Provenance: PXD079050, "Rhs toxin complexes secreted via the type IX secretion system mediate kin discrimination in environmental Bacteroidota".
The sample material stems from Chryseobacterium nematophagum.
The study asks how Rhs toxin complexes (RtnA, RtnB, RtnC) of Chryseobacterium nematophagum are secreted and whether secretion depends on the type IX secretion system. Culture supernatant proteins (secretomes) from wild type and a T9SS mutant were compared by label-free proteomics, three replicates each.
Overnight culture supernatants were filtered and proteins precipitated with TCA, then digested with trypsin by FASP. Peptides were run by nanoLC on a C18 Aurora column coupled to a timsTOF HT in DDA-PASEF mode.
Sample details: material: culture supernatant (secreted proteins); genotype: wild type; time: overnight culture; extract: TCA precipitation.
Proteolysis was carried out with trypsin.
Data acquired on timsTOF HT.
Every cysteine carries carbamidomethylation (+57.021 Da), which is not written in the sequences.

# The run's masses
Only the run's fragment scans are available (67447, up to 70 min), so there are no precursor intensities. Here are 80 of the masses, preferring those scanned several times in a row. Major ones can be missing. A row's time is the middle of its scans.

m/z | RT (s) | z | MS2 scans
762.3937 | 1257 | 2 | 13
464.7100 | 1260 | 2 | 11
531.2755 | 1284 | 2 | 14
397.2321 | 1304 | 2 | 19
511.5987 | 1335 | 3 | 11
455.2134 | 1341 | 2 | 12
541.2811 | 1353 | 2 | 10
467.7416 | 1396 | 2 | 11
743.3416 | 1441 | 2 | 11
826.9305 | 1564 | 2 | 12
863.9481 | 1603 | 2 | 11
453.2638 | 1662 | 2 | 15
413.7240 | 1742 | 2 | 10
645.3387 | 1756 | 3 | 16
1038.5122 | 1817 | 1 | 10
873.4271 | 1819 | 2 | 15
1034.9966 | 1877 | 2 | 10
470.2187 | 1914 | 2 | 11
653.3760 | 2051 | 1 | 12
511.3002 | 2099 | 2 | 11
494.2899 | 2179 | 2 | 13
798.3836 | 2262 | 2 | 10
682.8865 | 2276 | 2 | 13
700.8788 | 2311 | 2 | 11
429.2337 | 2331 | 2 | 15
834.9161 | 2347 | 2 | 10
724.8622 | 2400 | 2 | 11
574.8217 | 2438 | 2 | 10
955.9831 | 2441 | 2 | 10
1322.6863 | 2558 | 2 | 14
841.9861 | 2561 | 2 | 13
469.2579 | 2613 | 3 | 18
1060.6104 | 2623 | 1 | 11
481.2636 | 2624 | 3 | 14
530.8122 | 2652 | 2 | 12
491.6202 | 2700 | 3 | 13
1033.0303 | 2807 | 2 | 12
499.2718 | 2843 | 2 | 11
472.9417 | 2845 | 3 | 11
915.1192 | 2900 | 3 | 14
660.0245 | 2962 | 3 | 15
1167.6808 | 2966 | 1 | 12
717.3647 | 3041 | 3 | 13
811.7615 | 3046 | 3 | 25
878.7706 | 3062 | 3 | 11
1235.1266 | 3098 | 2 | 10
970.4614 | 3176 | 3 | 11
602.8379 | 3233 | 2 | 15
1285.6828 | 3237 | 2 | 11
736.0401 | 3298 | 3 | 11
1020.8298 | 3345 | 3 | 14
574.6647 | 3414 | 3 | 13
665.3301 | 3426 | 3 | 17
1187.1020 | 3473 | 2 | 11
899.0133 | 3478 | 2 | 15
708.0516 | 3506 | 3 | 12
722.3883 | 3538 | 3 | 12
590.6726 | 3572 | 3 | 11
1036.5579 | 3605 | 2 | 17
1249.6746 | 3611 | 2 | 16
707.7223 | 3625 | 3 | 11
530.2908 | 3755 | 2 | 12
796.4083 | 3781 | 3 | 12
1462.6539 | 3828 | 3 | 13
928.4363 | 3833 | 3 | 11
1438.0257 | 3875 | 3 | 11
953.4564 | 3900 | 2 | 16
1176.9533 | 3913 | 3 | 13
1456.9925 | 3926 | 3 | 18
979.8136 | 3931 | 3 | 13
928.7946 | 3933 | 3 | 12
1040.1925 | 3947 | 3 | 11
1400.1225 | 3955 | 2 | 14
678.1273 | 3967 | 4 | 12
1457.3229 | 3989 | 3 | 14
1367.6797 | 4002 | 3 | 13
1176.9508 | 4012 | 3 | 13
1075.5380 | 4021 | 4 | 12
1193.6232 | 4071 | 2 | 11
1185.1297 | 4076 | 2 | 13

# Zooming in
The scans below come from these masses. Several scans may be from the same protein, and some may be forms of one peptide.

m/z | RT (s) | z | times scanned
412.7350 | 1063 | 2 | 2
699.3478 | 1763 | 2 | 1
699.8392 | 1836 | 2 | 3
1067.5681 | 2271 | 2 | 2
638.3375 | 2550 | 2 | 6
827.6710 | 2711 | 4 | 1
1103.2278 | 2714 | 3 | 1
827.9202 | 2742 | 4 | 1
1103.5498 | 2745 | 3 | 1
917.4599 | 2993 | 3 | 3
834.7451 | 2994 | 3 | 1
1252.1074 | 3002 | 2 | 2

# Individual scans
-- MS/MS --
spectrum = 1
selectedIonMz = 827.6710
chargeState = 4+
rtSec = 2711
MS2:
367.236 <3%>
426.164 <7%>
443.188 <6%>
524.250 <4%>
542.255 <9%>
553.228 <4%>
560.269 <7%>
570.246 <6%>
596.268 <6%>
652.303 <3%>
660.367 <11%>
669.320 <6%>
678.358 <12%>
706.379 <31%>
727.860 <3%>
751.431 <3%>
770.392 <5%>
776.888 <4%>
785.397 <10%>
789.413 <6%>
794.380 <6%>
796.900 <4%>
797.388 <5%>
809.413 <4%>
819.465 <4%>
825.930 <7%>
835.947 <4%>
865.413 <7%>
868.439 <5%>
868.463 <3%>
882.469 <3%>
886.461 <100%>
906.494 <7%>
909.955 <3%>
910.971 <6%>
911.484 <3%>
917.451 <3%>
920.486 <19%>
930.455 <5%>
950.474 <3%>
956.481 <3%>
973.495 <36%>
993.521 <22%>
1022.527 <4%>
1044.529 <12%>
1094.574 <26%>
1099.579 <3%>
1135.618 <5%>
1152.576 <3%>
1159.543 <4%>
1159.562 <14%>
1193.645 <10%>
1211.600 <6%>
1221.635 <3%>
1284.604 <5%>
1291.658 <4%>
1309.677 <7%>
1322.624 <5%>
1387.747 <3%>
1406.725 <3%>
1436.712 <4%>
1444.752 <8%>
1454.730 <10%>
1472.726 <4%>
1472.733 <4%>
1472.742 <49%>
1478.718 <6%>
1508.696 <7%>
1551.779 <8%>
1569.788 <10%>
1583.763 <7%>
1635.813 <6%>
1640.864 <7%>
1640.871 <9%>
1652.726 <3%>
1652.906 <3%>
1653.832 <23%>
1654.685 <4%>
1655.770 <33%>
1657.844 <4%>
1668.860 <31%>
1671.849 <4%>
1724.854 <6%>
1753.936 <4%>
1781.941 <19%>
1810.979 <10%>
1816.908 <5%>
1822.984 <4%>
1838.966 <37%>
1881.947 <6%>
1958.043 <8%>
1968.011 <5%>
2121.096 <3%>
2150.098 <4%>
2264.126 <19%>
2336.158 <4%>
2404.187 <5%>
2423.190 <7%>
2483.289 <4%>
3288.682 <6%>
Peptide matches:
1. IADHLQKESISSYPVLGFYDASPENTQVAK (firm, 99%)
Ions assigned: 367.236 PVLG internal, 426.164 FYD internal, 660.367 y6, 669.320 PENTQV internal, 678.358 b6, 776.888 b14-NH3++, 785.397 b14++, 789.413 y7, 825.930 b15-H2O++, 882.469 b16-H2O++, 886.461 y8, 909.955 y17-NH3++, 973.495 y9, 993.521 b18++, 1022.527 b9, 1044.529 y10, 1135.618 b10, 1159.562 y11, 1211.600 b22++, 1291.658 b12-H2O, 1309.677 b12, 1322.624 y12, 1444.752 a13, 1454.730 b13-H2O, 1472.742 b13, 1508.696 y14-H2O, 1551.779 b14-H2O, 1569.788 b14, 1640.864 a15, 1668.860 b15, 1781.941 b16, 1810.979 a17, 1838.966 b17, 1968.011 b18-H2O, 2264.126 b20, 2404.187 b22-H2O
Probably mixed in: GTSGSAVTSSIPLSDFK (2+), giving 560.269 b7, 706.379 y6, 819.465 y7, 906.494 y8, 1094.574 y10, 1193.645 y11

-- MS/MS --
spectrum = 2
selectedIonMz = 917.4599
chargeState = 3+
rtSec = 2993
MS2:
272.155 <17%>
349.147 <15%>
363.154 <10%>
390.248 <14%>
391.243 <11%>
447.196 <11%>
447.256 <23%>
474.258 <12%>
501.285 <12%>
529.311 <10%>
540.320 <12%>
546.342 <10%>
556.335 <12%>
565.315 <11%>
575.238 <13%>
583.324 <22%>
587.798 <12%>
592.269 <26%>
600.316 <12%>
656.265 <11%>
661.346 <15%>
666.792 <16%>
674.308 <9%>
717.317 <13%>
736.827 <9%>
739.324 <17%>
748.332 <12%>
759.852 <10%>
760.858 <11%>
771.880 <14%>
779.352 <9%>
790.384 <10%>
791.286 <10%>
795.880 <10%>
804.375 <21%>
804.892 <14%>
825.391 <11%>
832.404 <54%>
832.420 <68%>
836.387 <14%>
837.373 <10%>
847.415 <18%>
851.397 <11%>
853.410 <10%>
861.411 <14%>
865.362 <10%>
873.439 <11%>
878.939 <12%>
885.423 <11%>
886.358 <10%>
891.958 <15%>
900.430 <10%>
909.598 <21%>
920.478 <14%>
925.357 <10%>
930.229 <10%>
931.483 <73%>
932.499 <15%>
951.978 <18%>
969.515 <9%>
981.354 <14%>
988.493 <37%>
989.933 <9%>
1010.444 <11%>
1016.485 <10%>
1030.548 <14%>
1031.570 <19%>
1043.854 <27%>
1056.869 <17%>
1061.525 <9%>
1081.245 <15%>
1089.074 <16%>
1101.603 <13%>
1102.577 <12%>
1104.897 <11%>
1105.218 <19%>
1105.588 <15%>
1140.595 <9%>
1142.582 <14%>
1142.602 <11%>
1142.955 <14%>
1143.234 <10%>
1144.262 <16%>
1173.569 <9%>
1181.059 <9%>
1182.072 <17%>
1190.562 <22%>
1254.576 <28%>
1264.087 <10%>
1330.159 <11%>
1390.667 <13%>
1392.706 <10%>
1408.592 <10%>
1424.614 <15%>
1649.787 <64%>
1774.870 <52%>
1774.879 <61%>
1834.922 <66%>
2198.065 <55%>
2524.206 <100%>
Peptide matches:
1. IIYYSDNFLKDYNAVVGNN[Deamidated]VSVNK (fair, 75%)
2. IIYYSDNFLKDYNAVVGN[Deamidated]NVSVNK (speculative, 5%)
Too few site-determining ions to place the modification firmly.
Ions assigned (top candidate): 349.147 YNA internal, 447.256 y4, 661.346 y6, 759.852 b12-NH3++, 825.391 b13++, 832.420 y8, 851.397 b7-H2O, 931.483 y9, 932.499 y17-H2O++, 988.493 b17++, 1016.485 b8, 1030.548 y10, 1101.603 y11, 1181.059 y21++, 1649.787 b13, 2198.065 y20, 2524.206 y22

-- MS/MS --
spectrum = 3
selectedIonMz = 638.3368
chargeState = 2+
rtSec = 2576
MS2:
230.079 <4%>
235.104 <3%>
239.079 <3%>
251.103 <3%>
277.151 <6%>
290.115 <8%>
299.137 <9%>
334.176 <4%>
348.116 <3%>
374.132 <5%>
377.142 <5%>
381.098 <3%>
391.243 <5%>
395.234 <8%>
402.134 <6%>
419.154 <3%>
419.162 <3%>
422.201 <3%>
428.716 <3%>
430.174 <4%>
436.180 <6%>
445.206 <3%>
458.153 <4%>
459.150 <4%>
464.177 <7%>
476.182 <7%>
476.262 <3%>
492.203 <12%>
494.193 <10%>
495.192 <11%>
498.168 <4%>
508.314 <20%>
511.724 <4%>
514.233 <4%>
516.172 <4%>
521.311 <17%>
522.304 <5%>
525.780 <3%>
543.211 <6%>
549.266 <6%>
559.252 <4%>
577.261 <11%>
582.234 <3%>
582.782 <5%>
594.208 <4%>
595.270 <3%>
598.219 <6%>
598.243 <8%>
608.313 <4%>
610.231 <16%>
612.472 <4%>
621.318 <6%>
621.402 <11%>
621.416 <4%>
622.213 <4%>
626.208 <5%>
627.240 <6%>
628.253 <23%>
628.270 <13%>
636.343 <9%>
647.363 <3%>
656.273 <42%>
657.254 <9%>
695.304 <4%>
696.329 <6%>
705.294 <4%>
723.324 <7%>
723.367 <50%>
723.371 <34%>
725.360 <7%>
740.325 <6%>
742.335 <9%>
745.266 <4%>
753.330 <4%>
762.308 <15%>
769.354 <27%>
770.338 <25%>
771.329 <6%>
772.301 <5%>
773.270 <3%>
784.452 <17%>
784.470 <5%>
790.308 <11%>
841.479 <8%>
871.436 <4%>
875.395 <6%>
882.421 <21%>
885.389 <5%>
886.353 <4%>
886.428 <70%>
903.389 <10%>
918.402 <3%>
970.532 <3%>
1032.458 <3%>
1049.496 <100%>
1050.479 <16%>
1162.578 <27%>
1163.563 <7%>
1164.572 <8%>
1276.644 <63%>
Peptide matches:
1. IIYYSDNFLK (firm, 99%)
Ions assigned: 464.177 SDNF internal, 521.311 y4, 636.343 y5, 723.367 y6, 886.428 y7, 1032.458 y8-NH3, 1049.496 y8, 1162.578 y9

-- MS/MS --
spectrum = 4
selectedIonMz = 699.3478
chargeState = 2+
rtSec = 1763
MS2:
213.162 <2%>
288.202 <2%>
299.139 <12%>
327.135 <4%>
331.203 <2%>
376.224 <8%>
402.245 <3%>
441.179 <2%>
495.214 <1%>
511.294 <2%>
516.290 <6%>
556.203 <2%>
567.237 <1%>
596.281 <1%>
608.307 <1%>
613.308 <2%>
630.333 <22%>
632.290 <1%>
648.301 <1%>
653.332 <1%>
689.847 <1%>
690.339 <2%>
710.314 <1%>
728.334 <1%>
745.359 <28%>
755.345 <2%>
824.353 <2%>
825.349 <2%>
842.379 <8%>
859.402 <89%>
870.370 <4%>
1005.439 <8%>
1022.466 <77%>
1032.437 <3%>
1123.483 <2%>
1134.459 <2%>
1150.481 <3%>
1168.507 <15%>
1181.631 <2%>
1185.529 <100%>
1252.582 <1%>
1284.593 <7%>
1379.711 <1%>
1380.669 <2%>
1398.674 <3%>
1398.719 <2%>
Peptide matches:
1. LVYYNDNNNLR (firm, 99%)
Ions assigned: 213.162 b2, 288.202 y2, 299.139 YY-CO internal, 327.135 YY internal, 376.224 b3, 402.245 y3, 441.179 YYN internal, 516.290 y4, 556.203 YYND internal, 613.308 y5-NH3, 630.333 y5, 653.332 b5, 690.339 prec-H2O++, 728.334 y6-NH3, 745.359 y6, 842.379 y7-NH3, 859.402 y7, 1005.439 y8-NH3, 1022.466 y8, 1168.507 y9-NH3, 1185.529 y9, 1284.593 y10

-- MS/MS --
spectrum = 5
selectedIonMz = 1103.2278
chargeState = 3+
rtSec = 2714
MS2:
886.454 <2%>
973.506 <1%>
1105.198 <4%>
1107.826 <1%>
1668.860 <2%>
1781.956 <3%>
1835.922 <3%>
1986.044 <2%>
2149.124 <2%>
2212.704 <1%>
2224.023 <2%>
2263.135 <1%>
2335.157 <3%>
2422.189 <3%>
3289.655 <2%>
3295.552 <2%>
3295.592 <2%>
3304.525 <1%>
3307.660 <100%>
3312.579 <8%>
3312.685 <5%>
Same neutral mass as scan 1, at another charge and at about the same time. Recurring here: scan 1's b15, b16, y8 and y9.
Peptide matches:
1. IADHLQKESISSYPVLGFYDASPENTQVAK (tentative, 60%)
Ions assigned: 886.454 y8, 973.506 y9, 1668.860 b15, 1781.956 b16, 1835.922 y17, 1986.044 b18, 2149.124 b19, 2335.157 b21, 2422.189 b22, 3307.660 prec

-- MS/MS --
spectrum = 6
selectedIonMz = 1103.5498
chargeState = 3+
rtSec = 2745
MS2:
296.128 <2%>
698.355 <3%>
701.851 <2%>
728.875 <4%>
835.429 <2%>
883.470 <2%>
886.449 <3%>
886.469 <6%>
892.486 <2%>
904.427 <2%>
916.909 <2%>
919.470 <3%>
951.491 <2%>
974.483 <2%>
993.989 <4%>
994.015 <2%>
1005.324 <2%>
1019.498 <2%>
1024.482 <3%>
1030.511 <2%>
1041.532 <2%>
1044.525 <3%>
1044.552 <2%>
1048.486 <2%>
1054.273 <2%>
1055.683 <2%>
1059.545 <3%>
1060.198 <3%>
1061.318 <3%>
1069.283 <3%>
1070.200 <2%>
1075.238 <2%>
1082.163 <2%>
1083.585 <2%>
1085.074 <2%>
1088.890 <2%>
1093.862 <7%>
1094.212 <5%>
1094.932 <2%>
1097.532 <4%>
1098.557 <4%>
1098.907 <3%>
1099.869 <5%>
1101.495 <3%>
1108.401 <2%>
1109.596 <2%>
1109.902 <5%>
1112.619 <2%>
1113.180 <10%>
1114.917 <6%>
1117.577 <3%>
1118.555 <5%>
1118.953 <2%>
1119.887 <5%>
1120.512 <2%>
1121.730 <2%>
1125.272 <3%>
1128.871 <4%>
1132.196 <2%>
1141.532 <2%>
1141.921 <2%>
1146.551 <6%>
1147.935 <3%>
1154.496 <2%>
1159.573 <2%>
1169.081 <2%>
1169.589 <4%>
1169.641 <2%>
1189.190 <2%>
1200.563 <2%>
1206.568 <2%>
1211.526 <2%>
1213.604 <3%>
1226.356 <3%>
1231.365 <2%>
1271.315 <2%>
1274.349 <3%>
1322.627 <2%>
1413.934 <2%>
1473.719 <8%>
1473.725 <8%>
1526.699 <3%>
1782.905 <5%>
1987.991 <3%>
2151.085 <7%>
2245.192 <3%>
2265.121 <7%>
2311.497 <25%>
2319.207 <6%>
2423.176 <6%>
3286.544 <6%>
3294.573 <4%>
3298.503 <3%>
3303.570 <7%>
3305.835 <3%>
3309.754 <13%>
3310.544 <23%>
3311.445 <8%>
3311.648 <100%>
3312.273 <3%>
Compared with scan 1, the neutral mass is about 0.97 Da heavier. Shared peaks include scan 1's y8, y10, y11 and y12. Shifted by that mass, divided by the ion's charge: scan 1's b13 to 1473.725, b16 to 1782.905, b18++ to 994.015, b20 to 2265.121.
Peptide matches:
1. IADHLQ[Deamidated]KESISSYPVLGFYDASPENTQVAK (tentative, 50%)
Ions assigned: 835.429 b15++, 883.470 b16-NH3++, 886.469 y8, 919.470 b8-NH3, 994.015 b18++, 1044.525 y10, 1097.532 prec-H2O+++, 1141.532 y11-H2O, 1159.573 y11, 1322.627 y12, 1473.725 b13, 1526.699 y14, 1782.905 b16, 2265.121 b20, 2423.176 b22

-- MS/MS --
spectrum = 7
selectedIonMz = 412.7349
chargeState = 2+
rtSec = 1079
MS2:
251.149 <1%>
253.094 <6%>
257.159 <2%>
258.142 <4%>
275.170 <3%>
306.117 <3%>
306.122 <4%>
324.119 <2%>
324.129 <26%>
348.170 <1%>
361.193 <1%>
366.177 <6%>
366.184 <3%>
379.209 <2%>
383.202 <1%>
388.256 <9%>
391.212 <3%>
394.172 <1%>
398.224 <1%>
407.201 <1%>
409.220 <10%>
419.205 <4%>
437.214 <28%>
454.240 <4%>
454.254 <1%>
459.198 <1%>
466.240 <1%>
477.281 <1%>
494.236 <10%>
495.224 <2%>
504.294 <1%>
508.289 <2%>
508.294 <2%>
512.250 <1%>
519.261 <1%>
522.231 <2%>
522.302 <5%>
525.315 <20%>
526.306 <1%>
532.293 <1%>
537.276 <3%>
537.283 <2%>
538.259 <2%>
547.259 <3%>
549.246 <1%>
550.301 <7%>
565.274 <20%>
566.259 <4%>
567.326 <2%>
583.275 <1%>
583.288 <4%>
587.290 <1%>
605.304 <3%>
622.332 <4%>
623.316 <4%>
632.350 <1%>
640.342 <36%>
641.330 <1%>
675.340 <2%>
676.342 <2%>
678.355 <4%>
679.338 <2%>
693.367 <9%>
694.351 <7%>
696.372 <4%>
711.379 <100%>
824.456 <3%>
Peptide matches:
1. IADHLQK (firm, 99%)
Ions assigned: 251.149 HL internal, 253.094 DH internal, 257.159 y2-H2O, 258.142 y2-NH3, 275.170 y2, 324.129 ADH internal, 366.177 DHL internal, 379.209 HLQ internal, 388.256 y3, 409.220 a4, 419.205 b4-H2O, 437.214 b4, 494.236 DHLQ internal, 508.289 y4-NH3, 522.302 a5, 525.315 y4, 532.293 b5-H2O, 550.301 b5, 622.332 y5-H2O, 623.316 y5-NH3, 640.342 y5, 678.355 b6, 693.367 y6-H2O, 694.351 y6-NH3, 711.379 y6

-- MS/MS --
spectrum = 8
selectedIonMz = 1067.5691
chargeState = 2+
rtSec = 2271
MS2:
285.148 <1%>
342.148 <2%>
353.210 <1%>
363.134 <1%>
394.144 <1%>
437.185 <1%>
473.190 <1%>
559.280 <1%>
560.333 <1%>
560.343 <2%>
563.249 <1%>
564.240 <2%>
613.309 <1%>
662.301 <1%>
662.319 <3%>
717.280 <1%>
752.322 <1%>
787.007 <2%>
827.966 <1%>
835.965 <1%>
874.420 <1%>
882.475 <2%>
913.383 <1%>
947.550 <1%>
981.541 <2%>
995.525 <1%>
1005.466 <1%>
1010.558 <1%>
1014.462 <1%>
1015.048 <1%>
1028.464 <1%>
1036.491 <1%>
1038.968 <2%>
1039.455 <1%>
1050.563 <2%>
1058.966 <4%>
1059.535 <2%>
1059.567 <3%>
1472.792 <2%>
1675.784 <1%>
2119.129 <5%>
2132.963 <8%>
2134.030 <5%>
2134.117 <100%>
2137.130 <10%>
Peptide matches:
1. DYNAVVGNNVSVN[Deamidated]KVTALQK (speculative, 15%)
2. DYNAVVGN[Deamidated]NVSVNKVTALQK (speculative, 15%)
3. DYNAVVGNN[Deamidated]VSVNKVTALQK (speculative, 15%)
4. DYNAVVGNNVSVNKVTALQK as its M+1 isotope (speculative, 5%)
Ions assigned (top candidate): 560.343 y5, 563.249 b5, 662.319 b6, 2134.117 prec

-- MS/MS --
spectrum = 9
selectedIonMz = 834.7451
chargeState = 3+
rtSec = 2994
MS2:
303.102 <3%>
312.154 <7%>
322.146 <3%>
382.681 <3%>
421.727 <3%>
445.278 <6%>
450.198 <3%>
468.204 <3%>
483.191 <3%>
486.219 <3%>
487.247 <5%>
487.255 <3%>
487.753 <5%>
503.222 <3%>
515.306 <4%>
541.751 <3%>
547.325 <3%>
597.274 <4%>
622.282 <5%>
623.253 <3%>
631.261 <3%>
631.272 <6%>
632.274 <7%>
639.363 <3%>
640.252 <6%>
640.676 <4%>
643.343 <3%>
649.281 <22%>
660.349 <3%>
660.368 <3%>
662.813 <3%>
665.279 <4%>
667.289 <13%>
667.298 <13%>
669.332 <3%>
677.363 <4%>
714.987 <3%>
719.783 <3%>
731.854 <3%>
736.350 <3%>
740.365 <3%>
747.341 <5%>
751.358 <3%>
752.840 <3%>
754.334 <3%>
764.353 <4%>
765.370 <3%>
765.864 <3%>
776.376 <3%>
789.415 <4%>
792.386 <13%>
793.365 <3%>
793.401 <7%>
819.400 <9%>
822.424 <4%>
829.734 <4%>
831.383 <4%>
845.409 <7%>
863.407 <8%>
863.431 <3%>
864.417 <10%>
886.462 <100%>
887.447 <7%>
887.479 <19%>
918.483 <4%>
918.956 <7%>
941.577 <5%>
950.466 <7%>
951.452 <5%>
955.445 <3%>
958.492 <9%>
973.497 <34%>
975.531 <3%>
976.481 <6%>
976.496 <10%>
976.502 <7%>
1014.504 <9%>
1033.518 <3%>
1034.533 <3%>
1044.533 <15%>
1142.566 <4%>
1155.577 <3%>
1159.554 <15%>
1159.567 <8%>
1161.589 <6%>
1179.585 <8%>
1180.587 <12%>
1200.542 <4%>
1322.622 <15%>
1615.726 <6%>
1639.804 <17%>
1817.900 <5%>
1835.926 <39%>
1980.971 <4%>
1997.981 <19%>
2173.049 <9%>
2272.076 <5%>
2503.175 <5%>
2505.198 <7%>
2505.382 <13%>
Against scan 1, this peptide measures about 805.44 Da lighter. Recurring here: that scan's y6, y7, y8, y9, y10, y11 and y12. Moved by the same mass: scan 1's b13 to 667.289 (b6 here), b14 to 764.353 (b7 here), b15 to 863.407 (b8 here), b16 to 976.496 (b9 here), b17 to 1033.518 (b10 here).
Peptide matches:
1. ESISSYPVLGFYDASPENTQVAK (firm, 99%)
Ions assigned: 312.154 b3-H2O, 445.278 y4, 483.191 GFYD internal, 486.219 b5-H2O, 487.247 y9++, 487.753 y9++ iso1, 643.343 y6-NH3, 649.281 b6-H2O, 660.368 y6, 667.289 b6, 677.363 PVLGFY internal, 736.350 a7, 764.353 b7, 789.415 y7, 845.409 b8-H2O, 863.407 b8, 886.462 y8, 958.492 b9-H2O, 973.497 y9, 976.496 b9, 1033.518 b10, 1044.533 y10, 1159.554 y11, 1180.587 b11, 1322.622 y12, 1639.804 y15, 1817.900 y17-H2O, 1835.926 y17, 1980.971 y18-H2O, 2173.049 y20

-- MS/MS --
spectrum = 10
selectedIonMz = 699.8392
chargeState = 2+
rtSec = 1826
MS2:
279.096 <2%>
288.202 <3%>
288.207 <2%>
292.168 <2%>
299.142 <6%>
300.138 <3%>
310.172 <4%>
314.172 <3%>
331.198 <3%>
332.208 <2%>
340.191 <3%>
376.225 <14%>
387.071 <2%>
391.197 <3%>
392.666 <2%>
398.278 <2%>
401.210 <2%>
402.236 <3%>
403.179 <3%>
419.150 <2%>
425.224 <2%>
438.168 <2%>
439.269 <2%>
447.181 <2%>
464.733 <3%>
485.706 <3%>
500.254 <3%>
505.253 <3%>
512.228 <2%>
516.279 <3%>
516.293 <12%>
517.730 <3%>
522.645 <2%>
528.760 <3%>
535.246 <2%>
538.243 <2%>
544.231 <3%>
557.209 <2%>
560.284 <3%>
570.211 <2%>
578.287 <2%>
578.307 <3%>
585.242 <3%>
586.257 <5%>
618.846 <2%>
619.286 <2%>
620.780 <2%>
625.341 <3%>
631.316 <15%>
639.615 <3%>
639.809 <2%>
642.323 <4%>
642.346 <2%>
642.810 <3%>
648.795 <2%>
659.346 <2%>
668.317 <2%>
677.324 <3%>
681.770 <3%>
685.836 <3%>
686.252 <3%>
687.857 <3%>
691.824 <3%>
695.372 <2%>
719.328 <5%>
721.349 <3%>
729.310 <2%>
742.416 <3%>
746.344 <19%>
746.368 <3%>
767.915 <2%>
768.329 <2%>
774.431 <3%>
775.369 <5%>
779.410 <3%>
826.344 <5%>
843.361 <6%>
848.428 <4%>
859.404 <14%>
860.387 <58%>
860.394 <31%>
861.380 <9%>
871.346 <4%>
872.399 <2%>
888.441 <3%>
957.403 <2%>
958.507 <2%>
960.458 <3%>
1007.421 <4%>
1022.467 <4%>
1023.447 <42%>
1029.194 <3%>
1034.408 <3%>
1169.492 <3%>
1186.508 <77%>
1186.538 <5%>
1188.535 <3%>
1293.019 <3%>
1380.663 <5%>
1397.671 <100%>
Against scan 4, the neutral mass is about 0.98 Da heavier. Recurring here: that scan's b3, y2 and y4. Shifted by that mass: scan 4's y5 to 631.316, y6 to 746.344, y7 to 860.387, y8 to 1023.447, y9 to 1186.508.
Peptide matches:
1. LVYYNDN[Deamidated]NNLR (good, 90%)
Ions assigned: 288.202 y2, 376.225 b3, 512.228 y8++, 516.293 y4, 585.242 y9-NH3++, 631.316 y5, 729.310 y6-NH3, 746.344 y6, 843.361 y7-NH3, 860.387 y7, 1023.447 y8, 1169.492 y9-NH3, 1186.508 y9

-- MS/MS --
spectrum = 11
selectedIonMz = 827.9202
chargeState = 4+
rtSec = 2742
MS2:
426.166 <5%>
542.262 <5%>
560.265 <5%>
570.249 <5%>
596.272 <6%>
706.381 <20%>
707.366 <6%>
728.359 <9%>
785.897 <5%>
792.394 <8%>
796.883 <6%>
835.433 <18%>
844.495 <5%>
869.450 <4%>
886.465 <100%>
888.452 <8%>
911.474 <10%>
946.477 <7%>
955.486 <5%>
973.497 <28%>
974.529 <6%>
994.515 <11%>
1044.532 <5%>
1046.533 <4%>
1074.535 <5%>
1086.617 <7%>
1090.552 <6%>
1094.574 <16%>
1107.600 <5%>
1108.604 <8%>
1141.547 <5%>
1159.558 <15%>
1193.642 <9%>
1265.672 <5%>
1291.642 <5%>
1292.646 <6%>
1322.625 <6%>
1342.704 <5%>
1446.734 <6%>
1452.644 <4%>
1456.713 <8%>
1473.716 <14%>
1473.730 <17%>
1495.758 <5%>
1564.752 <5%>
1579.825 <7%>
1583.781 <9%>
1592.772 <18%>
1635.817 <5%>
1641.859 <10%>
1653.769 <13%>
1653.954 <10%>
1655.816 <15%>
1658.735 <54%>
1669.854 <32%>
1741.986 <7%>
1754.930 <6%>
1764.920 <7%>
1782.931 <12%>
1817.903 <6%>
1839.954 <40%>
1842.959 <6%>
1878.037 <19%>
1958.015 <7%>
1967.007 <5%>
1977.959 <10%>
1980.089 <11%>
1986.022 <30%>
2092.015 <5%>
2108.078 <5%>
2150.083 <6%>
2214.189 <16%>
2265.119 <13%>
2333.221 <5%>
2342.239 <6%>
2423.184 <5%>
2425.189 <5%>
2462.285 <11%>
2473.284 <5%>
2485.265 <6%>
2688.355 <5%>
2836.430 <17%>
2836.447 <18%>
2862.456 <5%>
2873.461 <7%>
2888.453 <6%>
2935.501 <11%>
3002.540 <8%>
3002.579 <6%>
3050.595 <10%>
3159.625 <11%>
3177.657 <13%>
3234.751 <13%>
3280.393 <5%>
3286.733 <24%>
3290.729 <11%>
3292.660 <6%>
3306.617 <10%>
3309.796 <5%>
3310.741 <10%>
Relative to scan 1, this peptide measures about 1.00 Da heavier. Shared peaks include scan 1's y8, y9, y10, y11 and y12. Shifted by that mass, divided by the ion's charge: scan 1's b13 to 1473.716, b14++ to 785.897, b15 to 1669.854, b16 to 1782.931, b17 to 1839.954.
Peptide matches:
1. IADHLQ[Deamidated]KESISSYPVLGFYDASPENTQVAK (fair, 75%)
Ions assigned: 426.166 FYD internal, 570.249 PENTQ internal, 728.359 b13-H2O++, 785.897 b14++, 835.433 b15++, 886.465 y8, 911.474 b17-H2O++, 955.486 y9-H2O, 973.497 y9, 1044.532 y10, 1141.547 y11-H2O, 1159.558 y11, 1292.646 b12-H2O, 1322.625 y12, 1456.713 b13-NH3, 1473.716 b13, 1641.859 a15, 1669.854 b15, 1754.930 a16, 1764.920 b16-H2O, 1782.931 b16, 1817.903 y17-H2O, 1839.954 b17, 2150.083 b19, 2265.119 b20, 2423.184 b22

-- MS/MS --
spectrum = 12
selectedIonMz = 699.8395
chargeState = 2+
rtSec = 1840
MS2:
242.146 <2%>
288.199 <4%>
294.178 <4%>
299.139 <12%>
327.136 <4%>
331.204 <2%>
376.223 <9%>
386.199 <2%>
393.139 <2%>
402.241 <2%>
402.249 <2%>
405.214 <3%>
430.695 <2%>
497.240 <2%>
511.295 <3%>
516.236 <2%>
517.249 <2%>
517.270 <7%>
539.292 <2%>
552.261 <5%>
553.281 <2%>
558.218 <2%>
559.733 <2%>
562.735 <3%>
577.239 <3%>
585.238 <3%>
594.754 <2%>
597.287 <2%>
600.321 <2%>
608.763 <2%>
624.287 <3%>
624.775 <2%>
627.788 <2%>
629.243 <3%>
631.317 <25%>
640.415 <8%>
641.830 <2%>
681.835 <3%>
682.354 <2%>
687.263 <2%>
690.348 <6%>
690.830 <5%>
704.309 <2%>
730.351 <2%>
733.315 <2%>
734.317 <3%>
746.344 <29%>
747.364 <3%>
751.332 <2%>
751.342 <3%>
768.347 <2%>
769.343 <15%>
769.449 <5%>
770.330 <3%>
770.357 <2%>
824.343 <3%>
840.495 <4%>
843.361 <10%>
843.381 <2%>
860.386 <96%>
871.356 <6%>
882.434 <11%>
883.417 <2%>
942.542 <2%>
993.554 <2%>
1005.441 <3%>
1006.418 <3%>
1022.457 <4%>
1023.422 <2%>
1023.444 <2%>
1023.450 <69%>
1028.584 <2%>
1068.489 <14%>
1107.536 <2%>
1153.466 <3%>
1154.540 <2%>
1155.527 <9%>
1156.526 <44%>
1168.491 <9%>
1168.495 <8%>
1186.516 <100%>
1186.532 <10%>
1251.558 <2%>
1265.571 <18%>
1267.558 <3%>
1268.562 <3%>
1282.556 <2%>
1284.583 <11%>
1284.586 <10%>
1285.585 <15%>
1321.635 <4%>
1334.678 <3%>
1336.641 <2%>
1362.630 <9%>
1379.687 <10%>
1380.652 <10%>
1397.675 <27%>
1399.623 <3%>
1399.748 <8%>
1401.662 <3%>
Same precursor as scan 10 and at about the same time. A modification may sit on another residue here, which would move the fragments between the two sites. Recurring here: that scan's b3, y2, y5, y6, y7, y8 and y9.
Peptide matches:
1. LVYYNDNN[Deamidated]NLR (fair, 75%)
2. LVYYNDNNN[Deamidated]LR (speculative, 20%)
Too few site-determining ions to place the modification firmly.
Ions assigned (top candidate): 288.199 y2, 299.139 YY-CO internal, 327.136 YY internal, 376.223 b3, 393.139 YND internal, 402.249 y3, 430.695 y7++, 511.295 a4, 517.270 y4, 539.292 b4, 585.238 y9-NH3++, 631.317 y5, 690.830 prec-H2O++, 746.344 y6, 751.332 b6-NH3, 768.347 b6, 843.361 y7-NH3, 860.386 y7, 1005.441 y8-H2O, 1006.418 y8-NH3, 1023.450 y8, 1168.495 y9-H2O, 1186.516 y9, 1267.558 y10-H2O, 1268.562 y10-NH3, 1285.585 y10

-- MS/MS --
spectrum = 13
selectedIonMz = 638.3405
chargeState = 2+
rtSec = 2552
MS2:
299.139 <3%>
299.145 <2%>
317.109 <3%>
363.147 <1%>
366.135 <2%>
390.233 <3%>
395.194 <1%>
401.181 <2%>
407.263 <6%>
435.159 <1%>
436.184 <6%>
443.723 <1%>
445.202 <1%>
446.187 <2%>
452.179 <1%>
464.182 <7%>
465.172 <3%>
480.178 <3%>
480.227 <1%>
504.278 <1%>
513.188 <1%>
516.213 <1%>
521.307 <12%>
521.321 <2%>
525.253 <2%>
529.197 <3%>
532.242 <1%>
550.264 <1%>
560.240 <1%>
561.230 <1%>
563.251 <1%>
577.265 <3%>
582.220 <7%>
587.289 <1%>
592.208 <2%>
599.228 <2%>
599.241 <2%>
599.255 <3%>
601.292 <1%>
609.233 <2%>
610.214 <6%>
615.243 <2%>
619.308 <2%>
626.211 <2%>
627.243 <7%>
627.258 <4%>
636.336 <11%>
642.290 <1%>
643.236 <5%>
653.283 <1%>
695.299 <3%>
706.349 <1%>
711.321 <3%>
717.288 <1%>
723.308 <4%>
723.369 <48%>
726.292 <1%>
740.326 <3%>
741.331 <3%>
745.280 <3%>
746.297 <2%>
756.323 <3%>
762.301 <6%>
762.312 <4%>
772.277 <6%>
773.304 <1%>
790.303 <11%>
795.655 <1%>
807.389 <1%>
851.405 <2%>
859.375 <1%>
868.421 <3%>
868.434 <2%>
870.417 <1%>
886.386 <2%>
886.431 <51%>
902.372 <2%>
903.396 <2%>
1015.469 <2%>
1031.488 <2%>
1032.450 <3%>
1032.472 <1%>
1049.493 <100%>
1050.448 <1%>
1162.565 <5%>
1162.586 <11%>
Same precursor as scan 3 and at about the same time. Shared peaks include that scan's y4, y5, y6, y7, y8 and y9.
Peptide matches:
1. IIYYSDNFLK (firm, 99%)
Ions assigned: 317.109 SDN internal, 390.233 b3, 407.263 y3, 443.723 y7++, 504.278 y4-NH3, 521.307 y4, 525.253 y8++, 529.197 YYSD internal, 619.308 y5-NH3, 636.336 y5, 706.349 y6-NH3, 723.369 y6, 851.405 b7-H2O, 868.421 y7-H2O, 886.431 y7, 1031.488 y8-H2O, 1032.472 y8-NH3, 1049.493 y8, 1162.586 y9

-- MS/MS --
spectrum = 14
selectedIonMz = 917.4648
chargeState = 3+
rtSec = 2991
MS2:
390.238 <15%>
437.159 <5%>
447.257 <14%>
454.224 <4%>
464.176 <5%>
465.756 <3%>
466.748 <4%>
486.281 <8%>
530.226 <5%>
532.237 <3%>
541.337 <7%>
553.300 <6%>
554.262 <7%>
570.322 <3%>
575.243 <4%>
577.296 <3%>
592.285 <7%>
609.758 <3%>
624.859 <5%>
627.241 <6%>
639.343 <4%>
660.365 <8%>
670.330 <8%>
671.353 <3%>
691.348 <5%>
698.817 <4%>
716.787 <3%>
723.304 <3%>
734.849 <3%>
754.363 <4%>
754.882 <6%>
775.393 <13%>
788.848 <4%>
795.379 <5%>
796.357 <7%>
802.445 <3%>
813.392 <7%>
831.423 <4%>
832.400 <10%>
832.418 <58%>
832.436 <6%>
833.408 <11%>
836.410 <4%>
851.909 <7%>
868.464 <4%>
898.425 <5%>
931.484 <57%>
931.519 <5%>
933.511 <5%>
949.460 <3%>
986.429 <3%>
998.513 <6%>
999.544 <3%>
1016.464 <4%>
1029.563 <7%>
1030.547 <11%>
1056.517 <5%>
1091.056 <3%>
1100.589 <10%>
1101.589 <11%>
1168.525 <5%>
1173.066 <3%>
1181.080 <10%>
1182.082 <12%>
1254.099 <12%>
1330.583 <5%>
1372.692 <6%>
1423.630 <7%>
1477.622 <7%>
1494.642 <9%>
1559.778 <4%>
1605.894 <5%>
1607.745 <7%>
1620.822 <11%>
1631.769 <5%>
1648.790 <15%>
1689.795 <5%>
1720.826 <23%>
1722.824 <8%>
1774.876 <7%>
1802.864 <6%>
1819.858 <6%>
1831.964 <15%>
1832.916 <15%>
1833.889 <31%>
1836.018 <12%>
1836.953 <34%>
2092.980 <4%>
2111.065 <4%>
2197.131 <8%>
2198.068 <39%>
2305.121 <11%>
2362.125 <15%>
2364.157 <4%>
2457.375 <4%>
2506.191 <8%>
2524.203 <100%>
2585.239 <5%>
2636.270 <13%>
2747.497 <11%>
Against scan 13, the neutral mass is about 1474.71 Da heavier. Recurring here: scan 13's b3. Shifted by that mass, divided by the ion's charge: that scan's y5 to 2111.065 (y19 here), y6 to 2198.068 (y20 here), y7++ to 1181.080 (y21++ here), y8 to 2524.203 (y22 here).
Peptide matches:
1. IIYYSDNFLKDYNAVVGN[Deamidated]NVSVNK (good, 95%)
Ions assigned: 390.238 b3, 447.257 y4, 464.176 SDNF internal, 553.300 b4, 660.365 y6, 775.393 y7, 832.418 y8, 851.909 b14-H2O++, 931.484 y9, 998.513 y18++, 1016.464 b8, 1030.547 y10, 1101.589 y11, 1181.080 y21++, 1254.099 y22-NH3++, 1372.692 b11, 1631.769 b13-H2O, 1720.826 b14, 1802.864 b15-NH3, 1819.858 b15, 2111.065 y19, 2198.068 y20, 2506.191 y22-H2O, 2524.203 y22

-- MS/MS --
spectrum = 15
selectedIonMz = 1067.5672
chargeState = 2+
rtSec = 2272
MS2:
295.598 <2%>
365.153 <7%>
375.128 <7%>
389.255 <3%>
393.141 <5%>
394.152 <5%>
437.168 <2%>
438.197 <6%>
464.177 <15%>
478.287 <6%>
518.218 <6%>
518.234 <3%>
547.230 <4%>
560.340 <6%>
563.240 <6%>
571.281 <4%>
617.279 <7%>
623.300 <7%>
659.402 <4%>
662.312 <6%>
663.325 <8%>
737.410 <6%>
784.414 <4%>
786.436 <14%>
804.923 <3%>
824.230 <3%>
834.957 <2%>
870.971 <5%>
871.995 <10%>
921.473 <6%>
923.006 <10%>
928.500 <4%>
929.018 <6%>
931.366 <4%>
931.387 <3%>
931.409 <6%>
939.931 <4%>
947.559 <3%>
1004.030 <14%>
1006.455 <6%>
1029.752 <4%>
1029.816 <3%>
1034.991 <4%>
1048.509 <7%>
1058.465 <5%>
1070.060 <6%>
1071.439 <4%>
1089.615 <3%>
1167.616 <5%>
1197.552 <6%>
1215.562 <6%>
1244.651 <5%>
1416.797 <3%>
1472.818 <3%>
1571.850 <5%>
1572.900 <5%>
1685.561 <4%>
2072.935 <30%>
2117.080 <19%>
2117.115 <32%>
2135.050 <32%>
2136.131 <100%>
Peptide matches:
1. DYNAVVGNN[Deamidated]VSVNKVTALQK (tentative, 50%)
2. DYNAVVGN[Deamidated]NVSVNKVTALQK (speculative, 35%)
Too few site-determining ions to place the modification firmly.
Ions assigned (top candidate): 375.128 b3-H2O, 393.141 b3, 464.177 b4, 560.340 y5, 563.240 b5, 659.402 y6, 662.312 b6, 786.436 y15++, 921.473 b18-H2O++, 928.500 y18++, 931.387 b9-NH3, 1215.562 b12-H2O, 1472.818 y14, 1571.850 y15

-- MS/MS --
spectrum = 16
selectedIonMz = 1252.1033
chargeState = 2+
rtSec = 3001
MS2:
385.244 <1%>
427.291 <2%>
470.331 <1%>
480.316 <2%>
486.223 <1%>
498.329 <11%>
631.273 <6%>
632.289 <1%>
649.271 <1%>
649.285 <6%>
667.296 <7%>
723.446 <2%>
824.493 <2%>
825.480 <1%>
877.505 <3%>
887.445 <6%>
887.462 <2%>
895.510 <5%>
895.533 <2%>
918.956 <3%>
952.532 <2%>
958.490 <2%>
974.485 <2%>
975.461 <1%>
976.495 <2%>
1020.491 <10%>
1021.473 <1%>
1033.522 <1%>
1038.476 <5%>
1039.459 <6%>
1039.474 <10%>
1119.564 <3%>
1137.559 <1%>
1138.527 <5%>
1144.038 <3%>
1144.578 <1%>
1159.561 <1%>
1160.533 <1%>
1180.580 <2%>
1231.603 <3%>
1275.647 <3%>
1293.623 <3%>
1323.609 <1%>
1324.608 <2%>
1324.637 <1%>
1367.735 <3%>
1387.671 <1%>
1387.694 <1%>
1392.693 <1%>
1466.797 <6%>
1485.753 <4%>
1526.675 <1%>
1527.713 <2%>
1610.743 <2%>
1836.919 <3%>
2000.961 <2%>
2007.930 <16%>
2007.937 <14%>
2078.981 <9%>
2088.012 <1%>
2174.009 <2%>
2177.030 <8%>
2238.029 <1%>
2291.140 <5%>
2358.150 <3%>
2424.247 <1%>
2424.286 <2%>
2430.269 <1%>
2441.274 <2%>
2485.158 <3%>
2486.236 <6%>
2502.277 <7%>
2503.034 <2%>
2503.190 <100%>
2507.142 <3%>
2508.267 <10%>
Peptide matches:
1. ESISSYPVLGFYDASPENTQ[Deamidated]VAK (speculative, 35%)
2. ESISSYPVLGFYDASPEN[Deamidated]TQVAK (speculative, 30%)
Too few site-determining ions to place the modification firmly.
Ions assigned (top candidate): 486.223 b5-H2O, 649.285 b6-H2O, 667.296 b6, 887.445 y8, 918.956 y17++, 958.490 b9-H2O, 974.485 y9, 976.495 b9, 1033.522 b10, 1144.038 y21++, 1160.533 y11, 1180.580 b11, 1323.609 y12, 1324.608 y12 iso1, 1527.713 y14, 1836.919 y17, 2174.009 y20, 2503.190 prec

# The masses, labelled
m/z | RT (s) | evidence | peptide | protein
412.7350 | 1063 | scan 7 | IADHLQK | T9SS C-terminal target domain-containing protein (A0A3M7L755)
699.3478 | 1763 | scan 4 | LVYYNDNNNLR | T9SS C-terminal target domain-containing protein (A0A3M7L755)
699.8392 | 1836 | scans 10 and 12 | LVYYNDN[Deamidated]NNLR | T9SS C-terminal target domain-containing protein (A0A3M7L755)
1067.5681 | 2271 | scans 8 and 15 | DYNAVVGNN[Deamidated]VSVNKVTALQK (site uncertain) | T9SS C-terminal target domain-containing protein (A0A3M7L755)
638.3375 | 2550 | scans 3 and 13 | IIYYSDNFLK | T9SS C-terminal target domain-containing protein (A0A3M7L755)
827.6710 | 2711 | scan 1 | IADHLQKESISSYPVLGFYDASPENTQVAK | T9SS C-terminal target domain-containing protein (A0A3M7L755)
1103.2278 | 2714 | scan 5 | IADHLQKESISSYPVLGFYDASPENTQVAK (uncertain) | T9SS C-terminal target domain-containing protein (A0A3M7L755), if the peptide is right
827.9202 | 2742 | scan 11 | IADHLQ[Deamidated]KESISSYPVLGFYDASPENTQVAK (uncertain) | T9SS C-terminal target domain-containing protein (A0A3M7L755), if the peptide is right
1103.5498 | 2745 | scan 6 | IADHLQ[Deamidated]KESISSYPVLGFYDASPENTQVAK (uncertain) | T9SS C-terminal target domain-containing protein (A0A3M7L755), if the peptide is right
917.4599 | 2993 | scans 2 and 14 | IIYYSDNFLKDYNAVVGN[Deamidated]NVSVNK | T9SS C-terminal target domain-containing protein (A0A3M7L755)
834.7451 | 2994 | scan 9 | ESISSYPVLGFYDASPENTQVAK | T9SS C-terminal target domain-containing protein (A0A3M7L755)
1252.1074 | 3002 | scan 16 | ESISSYPVLGFYDASPENTQ[Deamidated]VAK (only a guess) | T9SS C-terminal target domain-containing protein (A0A3M7L755), if the peptide is right

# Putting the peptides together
- Scans 1, 2, 3, 4, 7, 9, 10, 12, 13, 14 and 15: 7 peptides of T9SS C-terminal target domain-containing protein (D1632_13320, A0A3M7L755). These scans cover residues 91-150 and 153-163 of its 866 residues. Scans 5, 6, 8, 11 and 16 may belong here too.